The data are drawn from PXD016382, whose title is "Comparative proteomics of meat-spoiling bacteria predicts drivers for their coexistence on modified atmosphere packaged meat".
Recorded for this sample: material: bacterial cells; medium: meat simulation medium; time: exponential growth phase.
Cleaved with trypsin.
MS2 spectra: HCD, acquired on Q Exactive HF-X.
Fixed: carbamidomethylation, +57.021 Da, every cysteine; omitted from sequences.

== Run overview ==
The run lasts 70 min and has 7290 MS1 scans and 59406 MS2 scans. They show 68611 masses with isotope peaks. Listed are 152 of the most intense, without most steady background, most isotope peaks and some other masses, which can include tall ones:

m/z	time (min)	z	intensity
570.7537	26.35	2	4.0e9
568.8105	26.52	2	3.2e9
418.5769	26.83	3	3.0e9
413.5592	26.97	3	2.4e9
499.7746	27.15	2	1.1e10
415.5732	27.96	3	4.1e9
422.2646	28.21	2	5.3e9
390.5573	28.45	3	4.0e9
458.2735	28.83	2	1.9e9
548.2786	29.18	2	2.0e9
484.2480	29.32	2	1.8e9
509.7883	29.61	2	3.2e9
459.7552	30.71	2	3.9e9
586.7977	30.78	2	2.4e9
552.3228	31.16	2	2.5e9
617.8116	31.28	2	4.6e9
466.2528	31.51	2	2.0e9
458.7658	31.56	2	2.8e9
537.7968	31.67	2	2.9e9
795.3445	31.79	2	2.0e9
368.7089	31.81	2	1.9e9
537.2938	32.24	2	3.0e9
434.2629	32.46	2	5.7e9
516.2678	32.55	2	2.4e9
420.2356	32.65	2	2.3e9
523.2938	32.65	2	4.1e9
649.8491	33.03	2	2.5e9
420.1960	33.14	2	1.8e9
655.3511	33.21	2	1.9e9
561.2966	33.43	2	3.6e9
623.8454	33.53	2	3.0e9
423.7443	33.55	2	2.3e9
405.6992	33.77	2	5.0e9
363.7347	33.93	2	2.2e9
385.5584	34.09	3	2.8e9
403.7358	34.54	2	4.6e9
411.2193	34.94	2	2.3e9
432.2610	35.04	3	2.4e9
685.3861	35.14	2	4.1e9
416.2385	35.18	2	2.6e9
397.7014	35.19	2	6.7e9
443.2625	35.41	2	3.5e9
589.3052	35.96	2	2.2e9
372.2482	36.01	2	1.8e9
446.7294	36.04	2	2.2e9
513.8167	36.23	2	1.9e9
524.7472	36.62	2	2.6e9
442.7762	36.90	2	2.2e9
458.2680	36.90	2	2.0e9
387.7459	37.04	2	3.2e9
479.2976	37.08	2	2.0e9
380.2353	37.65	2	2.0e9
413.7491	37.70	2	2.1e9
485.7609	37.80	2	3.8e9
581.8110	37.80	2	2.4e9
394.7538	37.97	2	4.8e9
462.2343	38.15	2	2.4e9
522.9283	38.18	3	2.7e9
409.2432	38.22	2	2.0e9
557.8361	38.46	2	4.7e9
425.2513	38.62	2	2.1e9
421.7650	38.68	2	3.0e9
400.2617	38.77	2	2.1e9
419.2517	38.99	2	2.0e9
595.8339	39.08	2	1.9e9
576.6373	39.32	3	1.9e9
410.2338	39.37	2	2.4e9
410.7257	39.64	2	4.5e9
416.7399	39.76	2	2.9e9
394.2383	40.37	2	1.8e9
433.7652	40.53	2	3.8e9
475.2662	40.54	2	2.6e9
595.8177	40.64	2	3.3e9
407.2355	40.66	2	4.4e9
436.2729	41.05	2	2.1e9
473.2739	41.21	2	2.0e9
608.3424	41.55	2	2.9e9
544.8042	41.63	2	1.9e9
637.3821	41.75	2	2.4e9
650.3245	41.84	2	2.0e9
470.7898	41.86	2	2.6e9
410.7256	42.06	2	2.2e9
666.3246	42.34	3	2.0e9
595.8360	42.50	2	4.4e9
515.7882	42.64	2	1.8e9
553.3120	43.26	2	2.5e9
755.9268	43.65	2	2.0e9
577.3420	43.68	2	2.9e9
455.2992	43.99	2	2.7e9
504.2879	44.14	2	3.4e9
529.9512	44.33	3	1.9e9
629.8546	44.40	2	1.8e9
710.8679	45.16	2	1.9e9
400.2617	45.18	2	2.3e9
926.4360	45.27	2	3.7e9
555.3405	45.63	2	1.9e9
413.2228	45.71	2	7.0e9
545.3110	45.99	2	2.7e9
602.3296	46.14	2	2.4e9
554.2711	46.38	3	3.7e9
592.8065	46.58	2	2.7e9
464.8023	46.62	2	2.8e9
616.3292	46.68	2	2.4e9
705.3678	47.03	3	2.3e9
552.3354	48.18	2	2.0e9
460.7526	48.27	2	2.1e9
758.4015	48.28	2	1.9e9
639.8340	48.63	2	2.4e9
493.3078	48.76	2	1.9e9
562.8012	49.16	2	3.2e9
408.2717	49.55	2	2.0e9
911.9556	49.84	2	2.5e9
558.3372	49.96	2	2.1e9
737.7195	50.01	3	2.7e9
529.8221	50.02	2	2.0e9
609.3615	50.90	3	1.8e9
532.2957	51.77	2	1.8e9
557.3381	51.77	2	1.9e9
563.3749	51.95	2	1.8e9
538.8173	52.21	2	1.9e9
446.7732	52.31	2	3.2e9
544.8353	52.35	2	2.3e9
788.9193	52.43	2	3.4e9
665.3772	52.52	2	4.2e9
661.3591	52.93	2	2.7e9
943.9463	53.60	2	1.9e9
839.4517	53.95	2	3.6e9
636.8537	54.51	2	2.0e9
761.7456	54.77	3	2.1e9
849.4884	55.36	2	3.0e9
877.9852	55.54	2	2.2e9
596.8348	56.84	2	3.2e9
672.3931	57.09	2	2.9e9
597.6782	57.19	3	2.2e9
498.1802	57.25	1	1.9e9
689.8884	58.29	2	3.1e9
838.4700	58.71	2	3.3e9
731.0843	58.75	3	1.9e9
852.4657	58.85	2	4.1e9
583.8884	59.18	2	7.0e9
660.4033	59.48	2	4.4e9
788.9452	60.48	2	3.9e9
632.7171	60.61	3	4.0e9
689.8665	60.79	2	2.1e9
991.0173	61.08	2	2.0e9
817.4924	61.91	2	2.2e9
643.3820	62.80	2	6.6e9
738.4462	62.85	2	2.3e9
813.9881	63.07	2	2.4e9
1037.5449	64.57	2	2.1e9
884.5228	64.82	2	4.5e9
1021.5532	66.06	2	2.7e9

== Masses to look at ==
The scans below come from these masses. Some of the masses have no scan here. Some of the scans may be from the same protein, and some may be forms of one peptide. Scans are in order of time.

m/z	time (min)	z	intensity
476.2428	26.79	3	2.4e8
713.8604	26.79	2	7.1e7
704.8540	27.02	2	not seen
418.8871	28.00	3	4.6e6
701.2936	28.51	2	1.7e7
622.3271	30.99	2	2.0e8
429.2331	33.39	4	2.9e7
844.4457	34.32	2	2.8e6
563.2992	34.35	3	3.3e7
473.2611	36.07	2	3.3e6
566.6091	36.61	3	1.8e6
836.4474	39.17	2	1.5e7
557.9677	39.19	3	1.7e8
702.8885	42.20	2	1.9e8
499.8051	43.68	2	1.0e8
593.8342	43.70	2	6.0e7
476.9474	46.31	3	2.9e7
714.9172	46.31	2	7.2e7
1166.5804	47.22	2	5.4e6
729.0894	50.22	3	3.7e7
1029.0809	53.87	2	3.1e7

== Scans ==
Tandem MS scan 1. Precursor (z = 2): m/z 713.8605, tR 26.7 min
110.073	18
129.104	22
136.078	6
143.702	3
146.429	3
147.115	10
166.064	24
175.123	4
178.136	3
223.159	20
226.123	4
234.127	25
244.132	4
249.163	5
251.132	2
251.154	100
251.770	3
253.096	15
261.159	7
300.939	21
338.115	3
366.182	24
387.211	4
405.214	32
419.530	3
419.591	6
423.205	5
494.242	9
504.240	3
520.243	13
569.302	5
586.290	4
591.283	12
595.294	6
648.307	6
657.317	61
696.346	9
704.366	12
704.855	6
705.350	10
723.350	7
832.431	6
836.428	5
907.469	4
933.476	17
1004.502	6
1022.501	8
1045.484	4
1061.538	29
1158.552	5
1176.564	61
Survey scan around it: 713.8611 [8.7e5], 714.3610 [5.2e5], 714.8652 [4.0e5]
Hits:
1) LHDGATQLADGSNK 99%
Fragment matches: 110.073 [immonium H]; 129.104 [y1-18]; 147.115 [y1]; 223.159 [a2]; 244.132 [y2-17]; 251.154 [b2]; 253.096 [int HD]; 261.159 [y2]; 366.182 [b3]; 405.214 [y4]; 423.205 [b4]; 494.242 [b5]; 520.243 [y5]; 591.283 [y6]; 595.294 [b6]; 648.307 [y13-18(2+)]; 657.317 [y13(2+)]; 704.366 [y7]; 704.855 [p-18(2+)]; 705.350 [p-17(2+)]; 723.350 [b7]; 832.431 [y8]; 907.469 [b9]; 933.476 [y9]; 1022.501 [b10]; 1061.538 [y11]; 1158.552 [y12-18]; 1176.564 [y12]

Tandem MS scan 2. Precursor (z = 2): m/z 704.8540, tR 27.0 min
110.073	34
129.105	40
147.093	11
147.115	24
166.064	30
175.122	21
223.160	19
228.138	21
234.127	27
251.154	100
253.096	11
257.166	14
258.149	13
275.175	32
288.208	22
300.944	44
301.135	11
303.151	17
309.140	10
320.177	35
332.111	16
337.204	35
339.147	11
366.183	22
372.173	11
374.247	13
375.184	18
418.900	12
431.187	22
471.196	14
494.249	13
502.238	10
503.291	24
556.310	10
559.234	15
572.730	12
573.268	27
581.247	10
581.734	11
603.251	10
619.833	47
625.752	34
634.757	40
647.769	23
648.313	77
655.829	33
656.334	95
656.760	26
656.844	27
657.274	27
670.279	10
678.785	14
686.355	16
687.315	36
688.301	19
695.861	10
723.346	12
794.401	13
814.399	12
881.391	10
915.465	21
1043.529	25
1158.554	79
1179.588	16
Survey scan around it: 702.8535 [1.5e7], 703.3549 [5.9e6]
Against scan 1, this peptide measures about 18.01 Da lighter. Shared peaks include that scan's b2, b3, b5, b7 and y1. Shifted by that mass: scan 1's y5 to 502.238, y6 to 573.268, y7 to 686.355, y9 to 915.465, y11 to 1043.529.
Hits:
1) LHDGATQLAD[-18.0106]GSNK 55%
2) LHDGATQLADGS[-18.0106]NK 30%
3) other 15%
Too few site-determining ions to place the modification firmly.
Fragment matches, taking the likeliest candidate: 110.073 [immonium H]; 129.105 [y1-18]; 147.115 [y1]; 223.160 [a2]; 251.154 [b2]; 366.183 [b3]; 494.249 [b5]; 502.238 [y5]; 573.268 [y6]; 648.313 [y13(2+)]; 686.355 [y7]; 695.861 [p-18(2+)]; 723.346 [b7]; 915.465 [y9]; 1043.529 [y11]; 1158.554 [y12]

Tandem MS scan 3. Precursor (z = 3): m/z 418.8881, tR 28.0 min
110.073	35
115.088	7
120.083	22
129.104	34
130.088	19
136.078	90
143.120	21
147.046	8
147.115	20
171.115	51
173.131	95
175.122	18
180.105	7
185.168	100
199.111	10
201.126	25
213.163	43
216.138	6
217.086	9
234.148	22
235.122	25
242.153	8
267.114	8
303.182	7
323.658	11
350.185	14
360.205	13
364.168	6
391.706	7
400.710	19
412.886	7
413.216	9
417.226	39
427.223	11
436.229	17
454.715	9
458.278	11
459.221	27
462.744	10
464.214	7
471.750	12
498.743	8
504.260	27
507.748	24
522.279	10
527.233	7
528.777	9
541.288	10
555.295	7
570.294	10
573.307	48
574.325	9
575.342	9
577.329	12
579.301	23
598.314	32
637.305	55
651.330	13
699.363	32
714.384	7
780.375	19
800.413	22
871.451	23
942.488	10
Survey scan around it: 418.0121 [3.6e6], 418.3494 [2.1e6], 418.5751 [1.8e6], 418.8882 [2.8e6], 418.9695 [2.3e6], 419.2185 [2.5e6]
Hits:
1) PTDLNHTEISK 99%
Fragment matches: 110.073 [immonium H]; 129.104 [y1-18]; 130.088 [y1-17]; 147.115 [y1]; 171.115 [a2]; 199.111 [b2]; 216.138 [y2-18]; 234.148 [y2]; 412.886 [p-18(3+)]; 413.216 [p-17(3+)]; 427.223 [b4]; 454.715 [b8(2+)]; 462.744 [y8-17(2+)]; 528.777 [y9(2+)]; 570.294 [y10-18(2+)]; 577.329 [y5]; 579.301 [y10(2+)]; 714.384 [y6]

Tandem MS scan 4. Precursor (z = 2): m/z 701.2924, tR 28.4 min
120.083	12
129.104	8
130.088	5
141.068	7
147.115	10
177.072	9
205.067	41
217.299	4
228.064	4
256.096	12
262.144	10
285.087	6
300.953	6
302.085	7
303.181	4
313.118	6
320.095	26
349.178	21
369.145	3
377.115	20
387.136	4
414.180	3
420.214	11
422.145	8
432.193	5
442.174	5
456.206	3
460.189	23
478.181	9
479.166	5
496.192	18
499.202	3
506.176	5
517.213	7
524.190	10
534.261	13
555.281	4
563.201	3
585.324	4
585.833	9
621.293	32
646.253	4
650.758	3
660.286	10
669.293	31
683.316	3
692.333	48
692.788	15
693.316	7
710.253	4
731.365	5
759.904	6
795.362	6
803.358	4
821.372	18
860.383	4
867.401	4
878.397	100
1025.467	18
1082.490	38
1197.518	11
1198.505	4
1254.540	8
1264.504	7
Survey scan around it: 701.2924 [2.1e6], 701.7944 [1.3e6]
Hits:
1) M[+15.9949]GDGFGEASNASDK 99%
Fragment matches: 120.083 [immonium F]; 129.104 [y1-18]; 130.088 [y1-17]; 141.068 [b2-64]; 147.115 [y1]; 177.072 [a2]; 205.067 [b2]; 256.096 [b3-64]; 262.144 [y2]; 302.085 [b3-18]; 313.118 [b4-64]; 320.095 [b3]; 349.178 [y3]; 377.115 [b4]; 420.214 [y4]; 460.189 [b5-64]; 496.192 [a5]; 506.176 [b5-18]; 517.213 [b6-64]; 524.190 [b5]; 534.261 [y5]; 563.201 [b6-18]; 621.293 [y6]; 646.253 [b7-64]; 669.293 [p-64(2+)]; 692.333 [y7]; 710.253 [b7]; 803.358 [y8-18]; 821.372 [y8]; 860.383 [y9-18]; 878.397 [y9]; 1025.467 [y10]; 1082.490 [y11]; 1197.518 [y12]; 1254.540 [y13]

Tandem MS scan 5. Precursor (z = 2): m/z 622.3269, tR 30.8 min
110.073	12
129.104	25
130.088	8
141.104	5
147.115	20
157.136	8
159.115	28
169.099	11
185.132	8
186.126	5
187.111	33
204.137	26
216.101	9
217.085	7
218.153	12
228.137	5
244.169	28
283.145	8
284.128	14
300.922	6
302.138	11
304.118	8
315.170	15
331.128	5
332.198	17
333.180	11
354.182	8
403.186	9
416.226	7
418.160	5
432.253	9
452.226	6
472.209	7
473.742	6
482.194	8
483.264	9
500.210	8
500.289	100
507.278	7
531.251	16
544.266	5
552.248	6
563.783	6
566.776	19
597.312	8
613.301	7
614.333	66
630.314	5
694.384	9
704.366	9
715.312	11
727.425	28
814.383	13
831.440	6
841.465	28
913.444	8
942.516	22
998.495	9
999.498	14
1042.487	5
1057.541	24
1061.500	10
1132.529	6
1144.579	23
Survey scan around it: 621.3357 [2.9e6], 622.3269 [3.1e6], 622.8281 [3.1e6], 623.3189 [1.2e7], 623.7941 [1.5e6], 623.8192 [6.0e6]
Hits:
1) VSDTNLNPANAK 99%
Fragment matches: 129.104 [y1-18]; 130.088 [y1-17]; 147.115 [y1]; 159.115 [a2]; 169.099 [b2-18]; 187.111 [b2]; 216.101 [int TN]; 217.085 [int DT]; 218.153 [y2]; 228.137 [int NL]; 283.145 [int NPA]; 284.128 [b3-18]; 302.138 [b3]; 304.118 [int SDT]; 315.170 [y3-17]; 331.128 [int DTN]; 332.198 [y3]; 354.182 [int PANA]; 403.186 [b4]; 418.160 [int SDTN]; 483.264 [y5-17]; 500.210 [b5-17]; 500.289 [y5]; 563.783 [y11-18(2+)]; 597.312 [y6-17]; 614.333 [y6]; 630.314 [b6]; 727.425 [y7]; 841.465 [y8]; 942.516 [y9]; 1057.541 [y10]; 1144.579 [y11]
Probable co-eluting peptide: IADDHYVVEGK (2+), giving 185.132 [b2]; 204.137 [y2]; 333.180 [y3]; 432.253 [y4]; 552.248 [b5]; 694.384 [y6]; 715.312 [b6]; 814.383 [b7]; 1061.500 [y9]

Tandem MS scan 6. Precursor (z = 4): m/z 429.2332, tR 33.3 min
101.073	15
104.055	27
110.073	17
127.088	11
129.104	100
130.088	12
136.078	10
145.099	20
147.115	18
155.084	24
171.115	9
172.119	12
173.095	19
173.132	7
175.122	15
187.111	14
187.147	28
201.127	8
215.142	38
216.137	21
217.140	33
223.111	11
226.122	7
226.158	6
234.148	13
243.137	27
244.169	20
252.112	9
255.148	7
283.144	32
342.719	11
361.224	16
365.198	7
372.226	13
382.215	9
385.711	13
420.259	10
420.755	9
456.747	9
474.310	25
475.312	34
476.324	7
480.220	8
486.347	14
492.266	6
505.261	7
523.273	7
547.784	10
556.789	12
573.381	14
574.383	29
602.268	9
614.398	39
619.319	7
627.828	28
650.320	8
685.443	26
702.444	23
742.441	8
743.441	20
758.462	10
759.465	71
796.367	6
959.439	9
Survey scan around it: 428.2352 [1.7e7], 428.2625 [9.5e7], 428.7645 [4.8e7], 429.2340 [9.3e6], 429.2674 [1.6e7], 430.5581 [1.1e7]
Hits:
1) MISKPTDLNHTEISK 60%
2) other 40%
Fragment matches: 104.055 [immonium M]; 110.073 [immonium H]; 130.088 [y1-17]; 147.115 [y1]; 216.137 [y2-18]; 217.140 [a2]; 234.148 [y2]; 523.273 [b14(3+)]; 627.828 [y11(2+)]

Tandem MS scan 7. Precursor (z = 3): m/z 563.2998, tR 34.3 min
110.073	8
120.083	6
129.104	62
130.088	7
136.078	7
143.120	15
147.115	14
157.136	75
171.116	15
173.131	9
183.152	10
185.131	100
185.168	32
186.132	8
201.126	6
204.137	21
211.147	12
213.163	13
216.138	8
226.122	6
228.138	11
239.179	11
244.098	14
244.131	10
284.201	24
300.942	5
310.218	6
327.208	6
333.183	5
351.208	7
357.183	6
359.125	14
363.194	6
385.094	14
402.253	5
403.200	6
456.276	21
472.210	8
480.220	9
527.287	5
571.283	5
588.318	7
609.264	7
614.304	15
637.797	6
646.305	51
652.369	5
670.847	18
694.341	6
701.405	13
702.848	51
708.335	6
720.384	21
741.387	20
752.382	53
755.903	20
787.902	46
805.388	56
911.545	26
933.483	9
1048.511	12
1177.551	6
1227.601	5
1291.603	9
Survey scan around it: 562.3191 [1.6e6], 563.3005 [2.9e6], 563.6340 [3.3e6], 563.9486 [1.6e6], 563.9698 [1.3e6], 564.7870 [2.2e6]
Hits:
1) IAVINEDKPVEM[+15.9949]EGK 99%
Fragment matches: 129.104 [y1-18]; 130.088 [y1-17]; 143.120 [int AV-28]; 147.115 [y1]; 157.136 [a2]; 171.116 [int AV]; 185.131 [b2]; 185.168 [int VI-28]; 204.137 [y2]; 213.163 [int VI]; 216.138 [int DK-28]; 228.138 [int IN]; 244.098 [int NE]; 244.131 [int DK]; 284.201 [b3]; 327.208 [int VIN]; 333.183 [y3]; 357.183 [int INE]; 359.125 [int NED]; 403.200 [y7(2+)]; 472.210 [int INED]; 480.220 [y4]; 609.264 [y5]; 614.304 [y11-64(2+)]; 637.797 [y11-17(2+)]; 646.305 [y11(2+)]; 670.847 [y12-64(2+)]; 694.341 [y12-17(2+)]; 702.848 [y12(2+)]; 708.335 [y6]; 720.384 [y13-64(2+)]; 741.387 [y7-64]; 752.382 [y13(2+)]; 755.903 [y14-64(2+)]; 787.902 [y14(2+)]; 805.388 [y7]; 933.483 [y8]; 1048.511 [y9]; 1177.551 [y10]; 1227.601 [y11-64]; 1291.603 [y11]

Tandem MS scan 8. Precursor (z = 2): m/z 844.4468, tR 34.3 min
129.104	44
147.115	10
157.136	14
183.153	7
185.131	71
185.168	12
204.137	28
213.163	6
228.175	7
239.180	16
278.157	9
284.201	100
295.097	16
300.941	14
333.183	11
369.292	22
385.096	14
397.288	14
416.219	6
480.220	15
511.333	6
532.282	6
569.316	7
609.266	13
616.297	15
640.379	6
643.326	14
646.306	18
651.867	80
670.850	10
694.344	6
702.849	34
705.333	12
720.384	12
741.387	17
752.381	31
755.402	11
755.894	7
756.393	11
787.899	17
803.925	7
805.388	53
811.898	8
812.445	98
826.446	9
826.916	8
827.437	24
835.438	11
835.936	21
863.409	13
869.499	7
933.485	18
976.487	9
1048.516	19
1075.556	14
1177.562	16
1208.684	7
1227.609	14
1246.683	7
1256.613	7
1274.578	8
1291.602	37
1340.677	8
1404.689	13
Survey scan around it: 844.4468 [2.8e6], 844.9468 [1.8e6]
The same neutral mass as scan 7, at another charge and at about the same time. Shared peaks include scan 7's y8, y9, y10, y11, y11(2+), y12(2+), y13(2+) and y14(2+).
Hits:
1) IAVINEDKPVEM[+15.9949]EGK 99%
Fragment matches: 129.104 [y1-18]; 147.115 [y1]; 157.136 [a2]; 185.131 [b2]; 185.168 [int VI-28]; 204.137 [y2]; 213.163 [int VI]; 284.201 [b3]; 333.183 [y3]; 369.292 [a4]; 397.288 [b4]; 416.219 [y4-64]; 480.220 [y4]; 511.333 [b5]; 609.266 [y5]; 640.379 [b6]; 646.306 [y11(2+)]; 670.850 [y12-64(2+)]; 702.849 [y12(2+)]; 720.384 [y13-64(2+)]; 741.387 [y7-64]; 752.381 [y13(2+)]; 755.402 [b7]; 787.899 [y14(2+)]; 805.388 [y7]; 812.445 [p-64(2+)]; 835.438 [p-18(2+)]; 835.936 [p-17(2+)]; 933.485 [y8]; 1048.516 [y9]; 1177.562 [y10]; 1227.609 [y11-64]; 1274.578 [y11-17]; 1291.602 [y11]; 1404.689 [y12]

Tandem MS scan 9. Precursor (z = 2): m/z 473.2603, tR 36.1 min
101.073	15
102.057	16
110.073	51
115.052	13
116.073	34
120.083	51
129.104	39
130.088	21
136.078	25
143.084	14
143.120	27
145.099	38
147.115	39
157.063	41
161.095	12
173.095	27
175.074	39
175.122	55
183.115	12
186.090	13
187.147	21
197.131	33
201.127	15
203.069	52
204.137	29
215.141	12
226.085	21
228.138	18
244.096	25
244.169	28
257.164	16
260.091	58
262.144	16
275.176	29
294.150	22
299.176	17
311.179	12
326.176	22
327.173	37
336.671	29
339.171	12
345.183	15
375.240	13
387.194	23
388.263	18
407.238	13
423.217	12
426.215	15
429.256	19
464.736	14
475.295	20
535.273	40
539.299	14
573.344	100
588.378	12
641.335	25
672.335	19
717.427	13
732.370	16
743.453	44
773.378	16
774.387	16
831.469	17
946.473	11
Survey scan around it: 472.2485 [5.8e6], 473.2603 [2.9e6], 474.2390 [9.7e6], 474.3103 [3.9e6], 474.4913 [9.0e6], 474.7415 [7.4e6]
Hits:
1) SDGLGQLAGK 99%
Fragment matches: 101.073 [immonium Q]; 129.104 [y1-18]; 130.088 [y1-17]; 147.115 [y1]; 175.074 [a2]; 203.069 [b2]; 204.137 [y2]; 228.138 [int GLG]; 257.164 [y3-18]; 260.091 [b3]; 275.176 [y3]; 299.176 [int LGQ]; 388.263 [y4]; 573.344 [y6]; 743.453 [y8]

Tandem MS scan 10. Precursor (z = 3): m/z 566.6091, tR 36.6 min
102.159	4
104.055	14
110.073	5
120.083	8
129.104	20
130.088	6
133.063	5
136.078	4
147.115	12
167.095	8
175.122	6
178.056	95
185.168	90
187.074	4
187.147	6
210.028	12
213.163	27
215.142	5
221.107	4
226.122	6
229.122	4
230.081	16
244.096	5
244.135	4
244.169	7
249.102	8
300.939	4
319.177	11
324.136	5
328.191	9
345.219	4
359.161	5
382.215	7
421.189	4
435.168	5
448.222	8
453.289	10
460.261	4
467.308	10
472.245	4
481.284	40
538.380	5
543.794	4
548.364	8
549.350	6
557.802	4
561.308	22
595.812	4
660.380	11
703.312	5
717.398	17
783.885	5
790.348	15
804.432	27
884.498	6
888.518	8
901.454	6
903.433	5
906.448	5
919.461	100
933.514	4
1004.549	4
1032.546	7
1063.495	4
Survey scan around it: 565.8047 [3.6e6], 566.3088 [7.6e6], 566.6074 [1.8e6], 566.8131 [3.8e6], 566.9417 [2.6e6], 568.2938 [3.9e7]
Hits:
1) MGDGFGEASNASDKLAK 90%
Fragment matches: 104.055 [immonium M]; 120.083 [immonium F]; 129.104 [y1-18]; 130.088 [y1-17]; 147.115 [y1]; 595.812 [y12(2+)]; 783.885 [y16(2+)]; 933.514 [y9]; 1004.549 [y10]

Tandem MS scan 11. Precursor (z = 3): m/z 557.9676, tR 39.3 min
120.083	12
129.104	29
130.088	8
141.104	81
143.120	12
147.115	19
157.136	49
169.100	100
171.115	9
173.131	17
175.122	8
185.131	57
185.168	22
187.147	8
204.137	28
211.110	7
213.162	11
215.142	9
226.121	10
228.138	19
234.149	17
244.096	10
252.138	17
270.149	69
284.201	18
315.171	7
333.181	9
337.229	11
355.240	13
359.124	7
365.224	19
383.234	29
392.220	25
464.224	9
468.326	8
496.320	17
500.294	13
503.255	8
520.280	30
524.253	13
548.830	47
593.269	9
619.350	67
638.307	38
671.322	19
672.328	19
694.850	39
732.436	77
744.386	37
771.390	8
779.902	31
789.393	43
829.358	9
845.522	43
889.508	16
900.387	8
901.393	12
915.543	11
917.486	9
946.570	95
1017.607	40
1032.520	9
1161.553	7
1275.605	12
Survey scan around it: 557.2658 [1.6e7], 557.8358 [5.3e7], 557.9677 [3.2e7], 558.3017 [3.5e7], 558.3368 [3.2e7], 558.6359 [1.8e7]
Against scan 7, this peptide measures about 16.00 Da lighter. Shared peaks include that scan's b2, b3, y1, y2 and y3. Moved by the same mass: scan 7's y4 to 464.224, y5 to 593.269, y7 to 789.393, y8 to 917.486, y9 to 1032.520.
Hits:
1) IAVINEDKPVEMEGK 99%
Fragment matches: 129.104 [y1-18]; 130.088 [y1-17]; 147.115 [y1]; 157.136 [a2]; 185.131 [b2]; 204.137 [y2]; 284.201 [b3]; 315.171 [y3-18]; 333.181 [y3]; 359.124 [int NED]; 464.224 [y4]; 593.269 [y5]; 638.307 [y11(2+)]; 694.850 [y12(2+)]; 744.386 [y13(2+)]; 771.390 [y14-17(2+)]; 779.902 [y14(2+)]; 789.393 [y7]; 917.486 [y8]; 1032.520 [y9]; 1161.553 [y10]; 1275.605 [y11]

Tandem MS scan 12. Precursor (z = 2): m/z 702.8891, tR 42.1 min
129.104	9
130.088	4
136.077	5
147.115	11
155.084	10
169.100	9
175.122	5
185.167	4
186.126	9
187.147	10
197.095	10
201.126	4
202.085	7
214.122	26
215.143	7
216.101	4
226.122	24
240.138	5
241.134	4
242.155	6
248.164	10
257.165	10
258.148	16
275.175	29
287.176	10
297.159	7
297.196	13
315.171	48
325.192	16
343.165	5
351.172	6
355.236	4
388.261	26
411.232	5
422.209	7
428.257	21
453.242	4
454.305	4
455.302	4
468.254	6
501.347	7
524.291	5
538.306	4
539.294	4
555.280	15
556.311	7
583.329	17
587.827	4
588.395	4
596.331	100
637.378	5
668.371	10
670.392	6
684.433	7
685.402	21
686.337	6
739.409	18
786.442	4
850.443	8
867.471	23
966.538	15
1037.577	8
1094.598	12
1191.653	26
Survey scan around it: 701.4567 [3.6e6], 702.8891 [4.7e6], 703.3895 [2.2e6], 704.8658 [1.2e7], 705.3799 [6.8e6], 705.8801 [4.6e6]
Hits:
1) VNPGAVQAISGYTK 99%
Fragment matches: 129.104 [y1-18]; 130.088 [y1-17]; 136.077 [immonium Y]; 147.115 [y1]; 155.084 [int PG]; 186.126 [a2]; 197.095 [b2-17]; 201.126 [int IS]; 214.122 [b2]; 226.122 [int PGA]; 240.138 [int ISG-18]; 248.164 [y2]; 258.148 [int ISG]; 325.192 [int PGAV]; 351.172 [b4-17]; 411.232 [y3]; 422.209 [b5-17]; 468.254 [y4]; 524.291 [int PGAVQA]; 538.306 [b6]; 539.294 [y11-17(2+)]; 555.280 [y5]; 596.331 [y12(2+)]; 668.371 [y6]; 739.409 [y7]; 850.443 [y8-17]; 867.471 [y8]; 966.538 [y9]; 1037.577 [y10]; 1094.598 [y11]; 1191.653 [y12]

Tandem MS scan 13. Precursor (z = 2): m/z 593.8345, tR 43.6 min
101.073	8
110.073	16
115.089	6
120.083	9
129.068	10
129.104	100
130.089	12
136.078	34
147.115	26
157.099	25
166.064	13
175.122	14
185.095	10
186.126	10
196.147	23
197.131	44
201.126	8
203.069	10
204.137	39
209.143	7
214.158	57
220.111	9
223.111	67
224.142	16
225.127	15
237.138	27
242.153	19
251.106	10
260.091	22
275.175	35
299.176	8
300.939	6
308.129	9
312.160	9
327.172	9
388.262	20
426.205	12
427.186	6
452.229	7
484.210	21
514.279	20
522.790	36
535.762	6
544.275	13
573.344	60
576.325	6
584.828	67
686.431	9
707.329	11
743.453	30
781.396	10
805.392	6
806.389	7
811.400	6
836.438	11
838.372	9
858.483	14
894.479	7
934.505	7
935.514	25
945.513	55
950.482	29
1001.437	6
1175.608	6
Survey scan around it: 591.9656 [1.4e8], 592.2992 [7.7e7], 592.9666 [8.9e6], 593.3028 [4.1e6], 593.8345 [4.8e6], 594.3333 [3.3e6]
Compared with scan 9, the neutral mass is about 241.15 Da heavier. Shared peaks include that scan's y1, y2, y3, y4, y6 and y8.
Hits:
1) QLSDGLGQLAGK 99%
Fragment matches: 101.073 [a1]; 129.068 [int AG]; 129.104 [y1-18]; 130.089 [y1-17]; 147.115 [y1]; 186.126 [y2-18]; 201.126 [int LS]; 203.069 [int SD]; 204.137 [y2]; 214.158 [a2]; 224.142 [b2-18]; 225.127 [b2-17]; 242.153 [b2]; 260.091 [int SDG]; 275.175 [y3]; 299.176 [int LGQ]; 312.160 [b3-17]; 388.262 [y4]; 426.205 [b4-18]; 427.186 [b4-17]; 484.210 [b5-17]; 573.344 [y6]; 584.828 [p-18(2+)]; 686.431 [y7]; 743.453 [y8]; 781.396 [b8-18]; 858.483 [y9]; 894.479 [b9-18]; 945.513 [y10]

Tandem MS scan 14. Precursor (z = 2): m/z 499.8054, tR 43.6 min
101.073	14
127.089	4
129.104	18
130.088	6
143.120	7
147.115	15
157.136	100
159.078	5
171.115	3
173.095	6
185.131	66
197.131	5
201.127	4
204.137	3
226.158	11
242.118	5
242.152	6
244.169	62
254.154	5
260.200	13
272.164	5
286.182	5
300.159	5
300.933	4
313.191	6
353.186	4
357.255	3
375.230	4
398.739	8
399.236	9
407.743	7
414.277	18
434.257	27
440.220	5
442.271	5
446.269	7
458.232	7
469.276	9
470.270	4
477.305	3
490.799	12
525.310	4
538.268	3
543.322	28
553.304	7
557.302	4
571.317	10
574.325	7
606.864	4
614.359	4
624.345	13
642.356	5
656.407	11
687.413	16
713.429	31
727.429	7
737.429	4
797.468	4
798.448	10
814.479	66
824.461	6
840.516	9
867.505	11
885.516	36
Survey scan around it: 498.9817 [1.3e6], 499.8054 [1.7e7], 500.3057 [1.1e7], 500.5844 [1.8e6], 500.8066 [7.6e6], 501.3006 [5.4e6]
Hits:
1) IATGLEGLPK 99%
Fragment matches: 129.104 [y1-18]; 130.088 [y1-17]; 143.120 [int GL-28]; 147.115 [y1]; 157.136 [a2]; 159.078 [int TG]; 171.115 [int GL]; 173.095 [int AT]; 185.131 [b2]; 226.158 [y2-18]; 244.169 [y2]; 272.164 [y5(2+)]; 286.182 [b3]; 300.159 [int GLE]; 357.255 [y3]; 398.739 [y8-18(2+)]; 407.743 [y8(2+)]; 414.277 [y4]; 434.257 [y9-18(2+)]; 490.799 [p-18(2+)]; 525.310 [y5-18]; 543.322 [y5]; 614.359 [a7]; 624.345 [b7-18]; 642.356 [b7]; 656.407 [y6]; 713.429 [y7]; 737.429 [b8-18]; 814.479 [y8]; 867.505 [y9-18]; 885.516 [y9]
Probable co-eluting peptide: ALQLQADLK (2+), giving 260.200 [y2]; 313.191 [b3]; 375.230 [y3]; 446.269 [y4]; 574.325 [y5]; 687.413 [y6]

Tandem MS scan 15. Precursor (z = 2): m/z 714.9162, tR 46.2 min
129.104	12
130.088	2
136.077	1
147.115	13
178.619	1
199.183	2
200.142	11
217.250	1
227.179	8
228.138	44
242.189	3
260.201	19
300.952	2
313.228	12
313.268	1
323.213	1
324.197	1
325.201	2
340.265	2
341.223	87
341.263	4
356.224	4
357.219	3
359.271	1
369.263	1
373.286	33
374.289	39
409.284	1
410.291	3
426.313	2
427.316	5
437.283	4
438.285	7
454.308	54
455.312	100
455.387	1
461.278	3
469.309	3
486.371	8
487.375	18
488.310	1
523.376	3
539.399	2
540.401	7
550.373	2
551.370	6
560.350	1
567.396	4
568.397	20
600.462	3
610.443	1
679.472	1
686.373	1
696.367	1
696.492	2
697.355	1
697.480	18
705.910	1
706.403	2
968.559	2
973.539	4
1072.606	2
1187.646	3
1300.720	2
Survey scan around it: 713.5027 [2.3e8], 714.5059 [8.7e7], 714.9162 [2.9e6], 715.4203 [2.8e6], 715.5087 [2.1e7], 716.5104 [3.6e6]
Hits:
1) KLDVGDQLVSNLK 90%
Fragment matches: 129.104 [y1-18]; 130.088 [y1-17]; 147.115 [y1]; 242.189 [b2]; 260.201 [y2]; 357.219 [b3]; 438.285 [b4-18]; 461.278 [y4]; 560.350 [y5]; 705.910 [p-18(2+)]; 706.403 [p-17(2+)]; 968.559 [b9]; 973.539 [y9]; 1072.606 [y10]; 1187.646 [y11]; 1300.720 [y12]

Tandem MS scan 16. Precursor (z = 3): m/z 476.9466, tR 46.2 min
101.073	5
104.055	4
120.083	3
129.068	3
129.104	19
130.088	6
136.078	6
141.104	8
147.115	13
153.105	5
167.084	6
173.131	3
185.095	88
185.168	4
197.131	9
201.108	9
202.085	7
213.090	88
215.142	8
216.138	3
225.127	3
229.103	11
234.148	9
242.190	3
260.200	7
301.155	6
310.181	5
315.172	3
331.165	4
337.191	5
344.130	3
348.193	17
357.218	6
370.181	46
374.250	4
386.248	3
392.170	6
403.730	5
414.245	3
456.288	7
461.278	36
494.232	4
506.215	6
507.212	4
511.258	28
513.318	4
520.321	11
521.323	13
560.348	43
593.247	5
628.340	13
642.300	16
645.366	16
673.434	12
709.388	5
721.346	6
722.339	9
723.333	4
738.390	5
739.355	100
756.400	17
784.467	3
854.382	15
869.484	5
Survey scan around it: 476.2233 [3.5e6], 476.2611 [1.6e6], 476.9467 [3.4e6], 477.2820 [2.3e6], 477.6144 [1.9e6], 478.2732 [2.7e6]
Same neutral mass as scan 15, in a different charge state and at about the same time. Shared peaks include scan 15's b2, b3, y1, y2, y4 and y5.
Hits:
1) KLDVGDQLVSNLK 99%
Fragment matches: 101.073 [immonium Q]; 129.104 [y1-18]; 130.088 [y1-17]; 147.115 [y1]; 242.190 [b2]; 260.200 [y2]; 301.155 [int VSN]; 315.172 [int SNL]; 357.218 [b3]; 456.288 [b4]; 461.278 [y4]; 560.348 [y5]; 628.340 [b6]; 673.434 [y6]; 738.390 [b7-18]; 756.400 [b7]; 784.467 [y7-17]; 869.484 [b8]

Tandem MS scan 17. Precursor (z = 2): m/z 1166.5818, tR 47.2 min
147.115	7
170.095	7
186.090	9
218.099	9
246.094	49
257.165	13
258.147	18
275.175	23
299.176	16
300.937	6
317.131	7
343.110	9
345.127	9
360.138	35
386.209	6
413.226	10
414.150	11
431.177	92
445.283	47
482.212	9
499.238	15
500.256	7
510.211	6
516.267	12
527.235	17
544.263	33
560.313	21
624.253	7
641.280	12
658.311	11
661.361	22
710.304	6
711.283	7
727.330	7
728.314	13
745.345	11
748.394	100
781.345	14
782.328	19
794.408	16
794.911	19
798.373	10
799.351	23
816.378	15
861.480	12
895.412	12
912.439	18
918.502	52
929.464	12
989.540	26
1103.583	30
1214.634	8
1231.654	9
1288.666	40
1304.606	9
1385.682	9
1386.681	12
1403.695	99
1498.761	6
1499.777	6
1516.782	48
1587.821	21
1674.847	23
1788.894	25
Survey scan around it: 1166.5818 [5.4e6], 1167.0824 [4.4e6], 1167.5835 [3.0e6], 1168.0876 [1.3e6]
Hits:
1) NMNALNSALN[+0.9840]GQNAGISTDGIQK 99%
Fragment matches: 147.115 [y1]; 186.090 [int NA]; 218.099 [a2]; 246.094 [b2]; 257.165 [y2-18]; 258.147 [y2-17]; 275.175 [y2]; 299.176 [int NAL]; 317.131 [int MNA]; 343.110 [b3-17]; 360.138 [b3]; 386.209 [int ALNS]; 414.150 [b4-17]; 431.177 [b4]; 445.283 [y4]; 516.267 [a5]; 527.235 [b5-17]; 544.263 [b5]; 560.313 [y5]; 641.280 [b6-17]; 658.311 [b6]; 661.361 [y6]; 727.330 [b7-18]; 728.314 [b7-17]; 745.345 [b7]; 748.394 [y7]; 794.408 [y16(2+)]; 794.911 [y16(2+)+i]; 798.373 [b8-18]; 799.351 [b8-17]; 816.378 [b8]; 861.480 [y8]; 912.439 [b9-17]; 918.502 [y9]; 929.464 [b9]; 989.540 [y10]; 1103.583 [y11]; 1231.654 [y12]; 1288.666 [y13]; 1385.682 [y14-18]; 1386.681 [y14-17]; 1403.695 [y14]; 1498.761 [y15-18]; 1499.777 [y15-18+i]; 1516.782 [y15]; 1587.821 [y16]; 1674.847 [y17]; 1788.894 [y18]

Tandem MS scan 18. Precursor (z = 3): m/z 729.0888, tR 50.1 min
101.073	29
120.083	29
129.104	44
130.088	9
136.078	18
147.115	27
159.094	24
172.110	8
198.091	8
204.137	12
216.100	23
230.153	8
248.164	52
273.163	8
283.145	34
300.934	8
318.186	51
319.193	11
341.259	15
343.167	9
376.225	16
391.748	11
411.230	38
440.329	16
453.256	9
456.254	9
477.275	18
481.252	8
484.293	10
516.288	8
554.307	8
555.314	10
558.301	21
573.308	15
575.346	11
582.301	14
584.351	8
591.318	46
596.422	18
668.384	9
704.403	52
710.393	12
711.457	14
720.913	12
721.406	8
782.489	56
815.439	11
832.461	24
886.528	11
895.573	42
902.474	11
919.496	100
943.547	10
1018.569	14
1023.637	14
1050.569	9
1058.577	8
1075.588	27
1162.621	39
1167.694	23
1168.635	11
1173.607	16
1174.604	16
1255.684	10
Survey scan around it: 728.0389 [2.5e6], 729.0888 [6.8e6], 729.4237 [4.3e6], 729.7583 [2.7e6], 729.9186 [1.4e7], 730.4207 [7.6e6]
Hits:
1) KLVVGVDALQSGVSQLNTGATK 99%
Fragment matches: 101.073 [immonium Q]; 129.104 [y1-18]; 130.088 [y1-17]; 147.115 [y1]; 198.091 [int QS-18]; 216.100 [int QS]; 230.153 [y2-18]; 248.164 [y2]; 341.259 [b3]; 343.167 [int GVDA]; 376.225 [y4]; 391.748 [b8(2+)]; 440.329 [b4]; 477.275 [y5]; 573.308 [y6-18]; 575.346 [b12-18(2+)]; 584.351 [b12(2+)]; 591.318 [y6]; 596.422 [b6]; 704.403 [y7]; 782.489 [b8]; 815.439 [y8-17]; 832.461 [y8]; 895.573 [b9]; 902.474 [y9-17]; 919.496 [y9]; 1018.569 [y10]; 1023.637 [b10]; 1075.588 [y11]; 1162.621 [y12]; 1167.694 [b12]

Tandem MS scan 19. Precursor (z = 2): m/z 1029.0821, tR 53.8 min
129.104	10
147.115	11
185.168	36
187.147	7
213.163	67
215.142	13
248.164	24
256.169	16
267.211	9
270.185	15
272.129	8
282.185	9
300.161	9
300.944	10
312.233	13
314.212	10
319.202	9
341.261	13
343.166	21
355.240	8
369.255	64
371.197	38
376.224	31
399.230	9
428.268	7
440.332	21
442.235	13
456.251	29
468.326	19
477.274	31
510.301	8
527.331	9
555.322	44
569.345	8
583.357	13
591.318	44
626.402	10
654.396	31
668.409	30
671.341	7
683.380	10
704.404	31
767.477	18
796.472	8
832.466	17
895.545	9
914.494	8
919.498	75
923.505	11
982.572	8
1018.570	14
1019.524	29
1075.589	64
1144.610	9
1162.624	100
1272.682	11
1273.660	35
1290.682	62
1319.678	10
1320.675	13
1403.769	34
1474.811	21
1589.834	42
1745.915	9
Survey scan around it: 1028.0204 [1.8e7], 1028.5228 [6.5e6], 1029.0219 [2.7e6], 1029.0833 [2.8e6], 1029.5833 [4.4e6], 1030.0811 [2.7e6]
Relative to scan 18, the neutral mass is about 128.09 Da lighter. Recurring here: that scan's y5, y6, y7, y8, y9, y10, y11 and y12. Shifted by that mass: scan 18's b3 to 213.163 (b2 here), b4 to 312.233 (b3 here), b6 to 468.326 (b5 here), b8 to 654.396 (b7 here), b9 to 767.477 (b8 here).
Hits:
1) LVVGVDALQSGVSQLNTGATK 99%
Fragment matches: 129.104 [y1-18]; 147.115 [y1]; 185.168 [a2]; 213.163 [b2]; 248.164 [y2]; 256.169 [int VVG]; 272.129 [int GVD]; 300.161 [int DAL]; 312.233 [b3]; 319.202 [y3]; 341.261 [a4]; 343.166 [int GVDA]; 355.240 [int VVGV]; 369.255 [b4]; 371.197 [int VGVD]; 376.224 [y4]; 399.230 [int VDAL]; 440.332 [a5]; 468.326 [b5]; 477.274 [y5]; 583.357 [b6]; 591.318 [y6]; 654.396 [b7]; 704.404 [y7]; 767.477 [b8]; 832.466 [y8]; 895.545 [b9]; 914.494 [y19-17(2+)]; 919.498 [y9]; 982.572 [b10]; 1018.570 [y10]; 1075.589 [y11]; 1144.610 [y12-18]; 1162.624 [y12]; 1272.682 [y13-18]; 1273.660 [y13-17]; 1290.682 [y13]; 1403.769 [y14]; 1474.811 [y15]; 1589.834 [y16]; 1745.915 [y18]

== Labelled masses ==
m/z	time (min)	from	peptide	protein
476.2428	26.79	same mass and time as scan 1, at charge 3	LHDGATQLADGSNK	DUF3533 domain-containing protein (A0A291C051)
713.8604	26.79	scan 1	LHDGATQLADGSNK	DUF3533 domain-containing protein (A0A291C051)
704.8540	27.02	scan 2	LHDGATQLAD[-18.0106]GSNK (site uncertain)	DUF3533 domain-containing protein (A0A291C051)
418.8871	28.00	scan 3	PTDLNHTEISK	DUF3533 domain-containing protein (A0A291C051)
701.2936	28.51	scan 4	M[+15.9949]GDGFGEASNASDK	DUF3533 domain-containing protein (A0A291C051)
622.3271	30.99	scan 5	VSDTNLNPANAK	DUF3533 domain-containing protein (A0A291C051)
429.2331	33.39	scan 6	MISKPTDLNHTEISK (uncertain)	DUF3533 domain-containing protein (A0A291C051), if the peptide is right
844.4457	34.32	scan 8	IAVINEDKPVEM[+15.9949]EGK	DUF3533 domain-containing protein (A0A291C051)
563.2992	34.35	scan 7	IAVINEDKPVEM[+15.9949]EGK	DUF3533 domain-containing protein (A0A291C051)
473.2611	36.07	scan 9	SDGLGQLAGK	DUF3533 domain-containing protein (A0A291C051)
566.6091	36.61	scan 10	MGDGFGEASNASDKLAK	DUF3533 domain-containing protein (A0A291C051)
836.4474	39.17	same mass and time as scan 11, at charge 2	IAVINEDKPVEMEGK	DUF3533 domain-containing protein (A0A291C051)
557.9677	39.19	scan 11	IAVINEDKPVEMEGK	DUF3533 domain-containing protein (A0A291C051)
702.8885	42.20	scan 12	VNPGAVQAISGYTK	DUF3533 domain-containing protein (A0A291C051)
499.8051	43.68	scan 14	IATGLEGLPK	DUF3533 domain-containing protein (A0A291C051)
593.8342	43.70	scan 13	QLSDGLGQLAGK	DUF3533 domain-containing protein (A0A291C051)
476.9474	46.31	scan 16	KLDVGDQLVSNLK	DUF3533 domain-containing protein (A0A291C051)
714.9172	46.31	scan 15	KLDVGDQLVSNLK	DUF3533 domain-containing protein (A0A291C051)
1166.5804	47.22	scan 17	NMNALNSALN[+0.9840]GQNAGISTDGIQK	DUF3533 domain-containing protein (A0A291C051)
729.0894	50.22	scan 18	KLVVGVDALQSGVSQLNTGATK	DUF3533 domain-containing protein (A0A291C051)
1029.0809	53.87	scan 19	LVVGVDALQSGVSQLNTGATK	DUF3533 domain-containing protein (A0A291C051)

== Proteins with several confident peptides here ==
- Scans 1, 2, 3, 4, 5, 7, 8, 9, 10, 11, 12, 13, 14, 15, 16, 17, 18 and 19: 14 peptides of DUF3533 domain-containing protein (CNY62_10270, A0A291C051). These scans cover residues 52-79, 177-193, 225-246, 316-327, 359-368, 385-407, 509-522, 674-687, 713-724 and 729-739 of its 939 residues. Scan 6 may belong here too.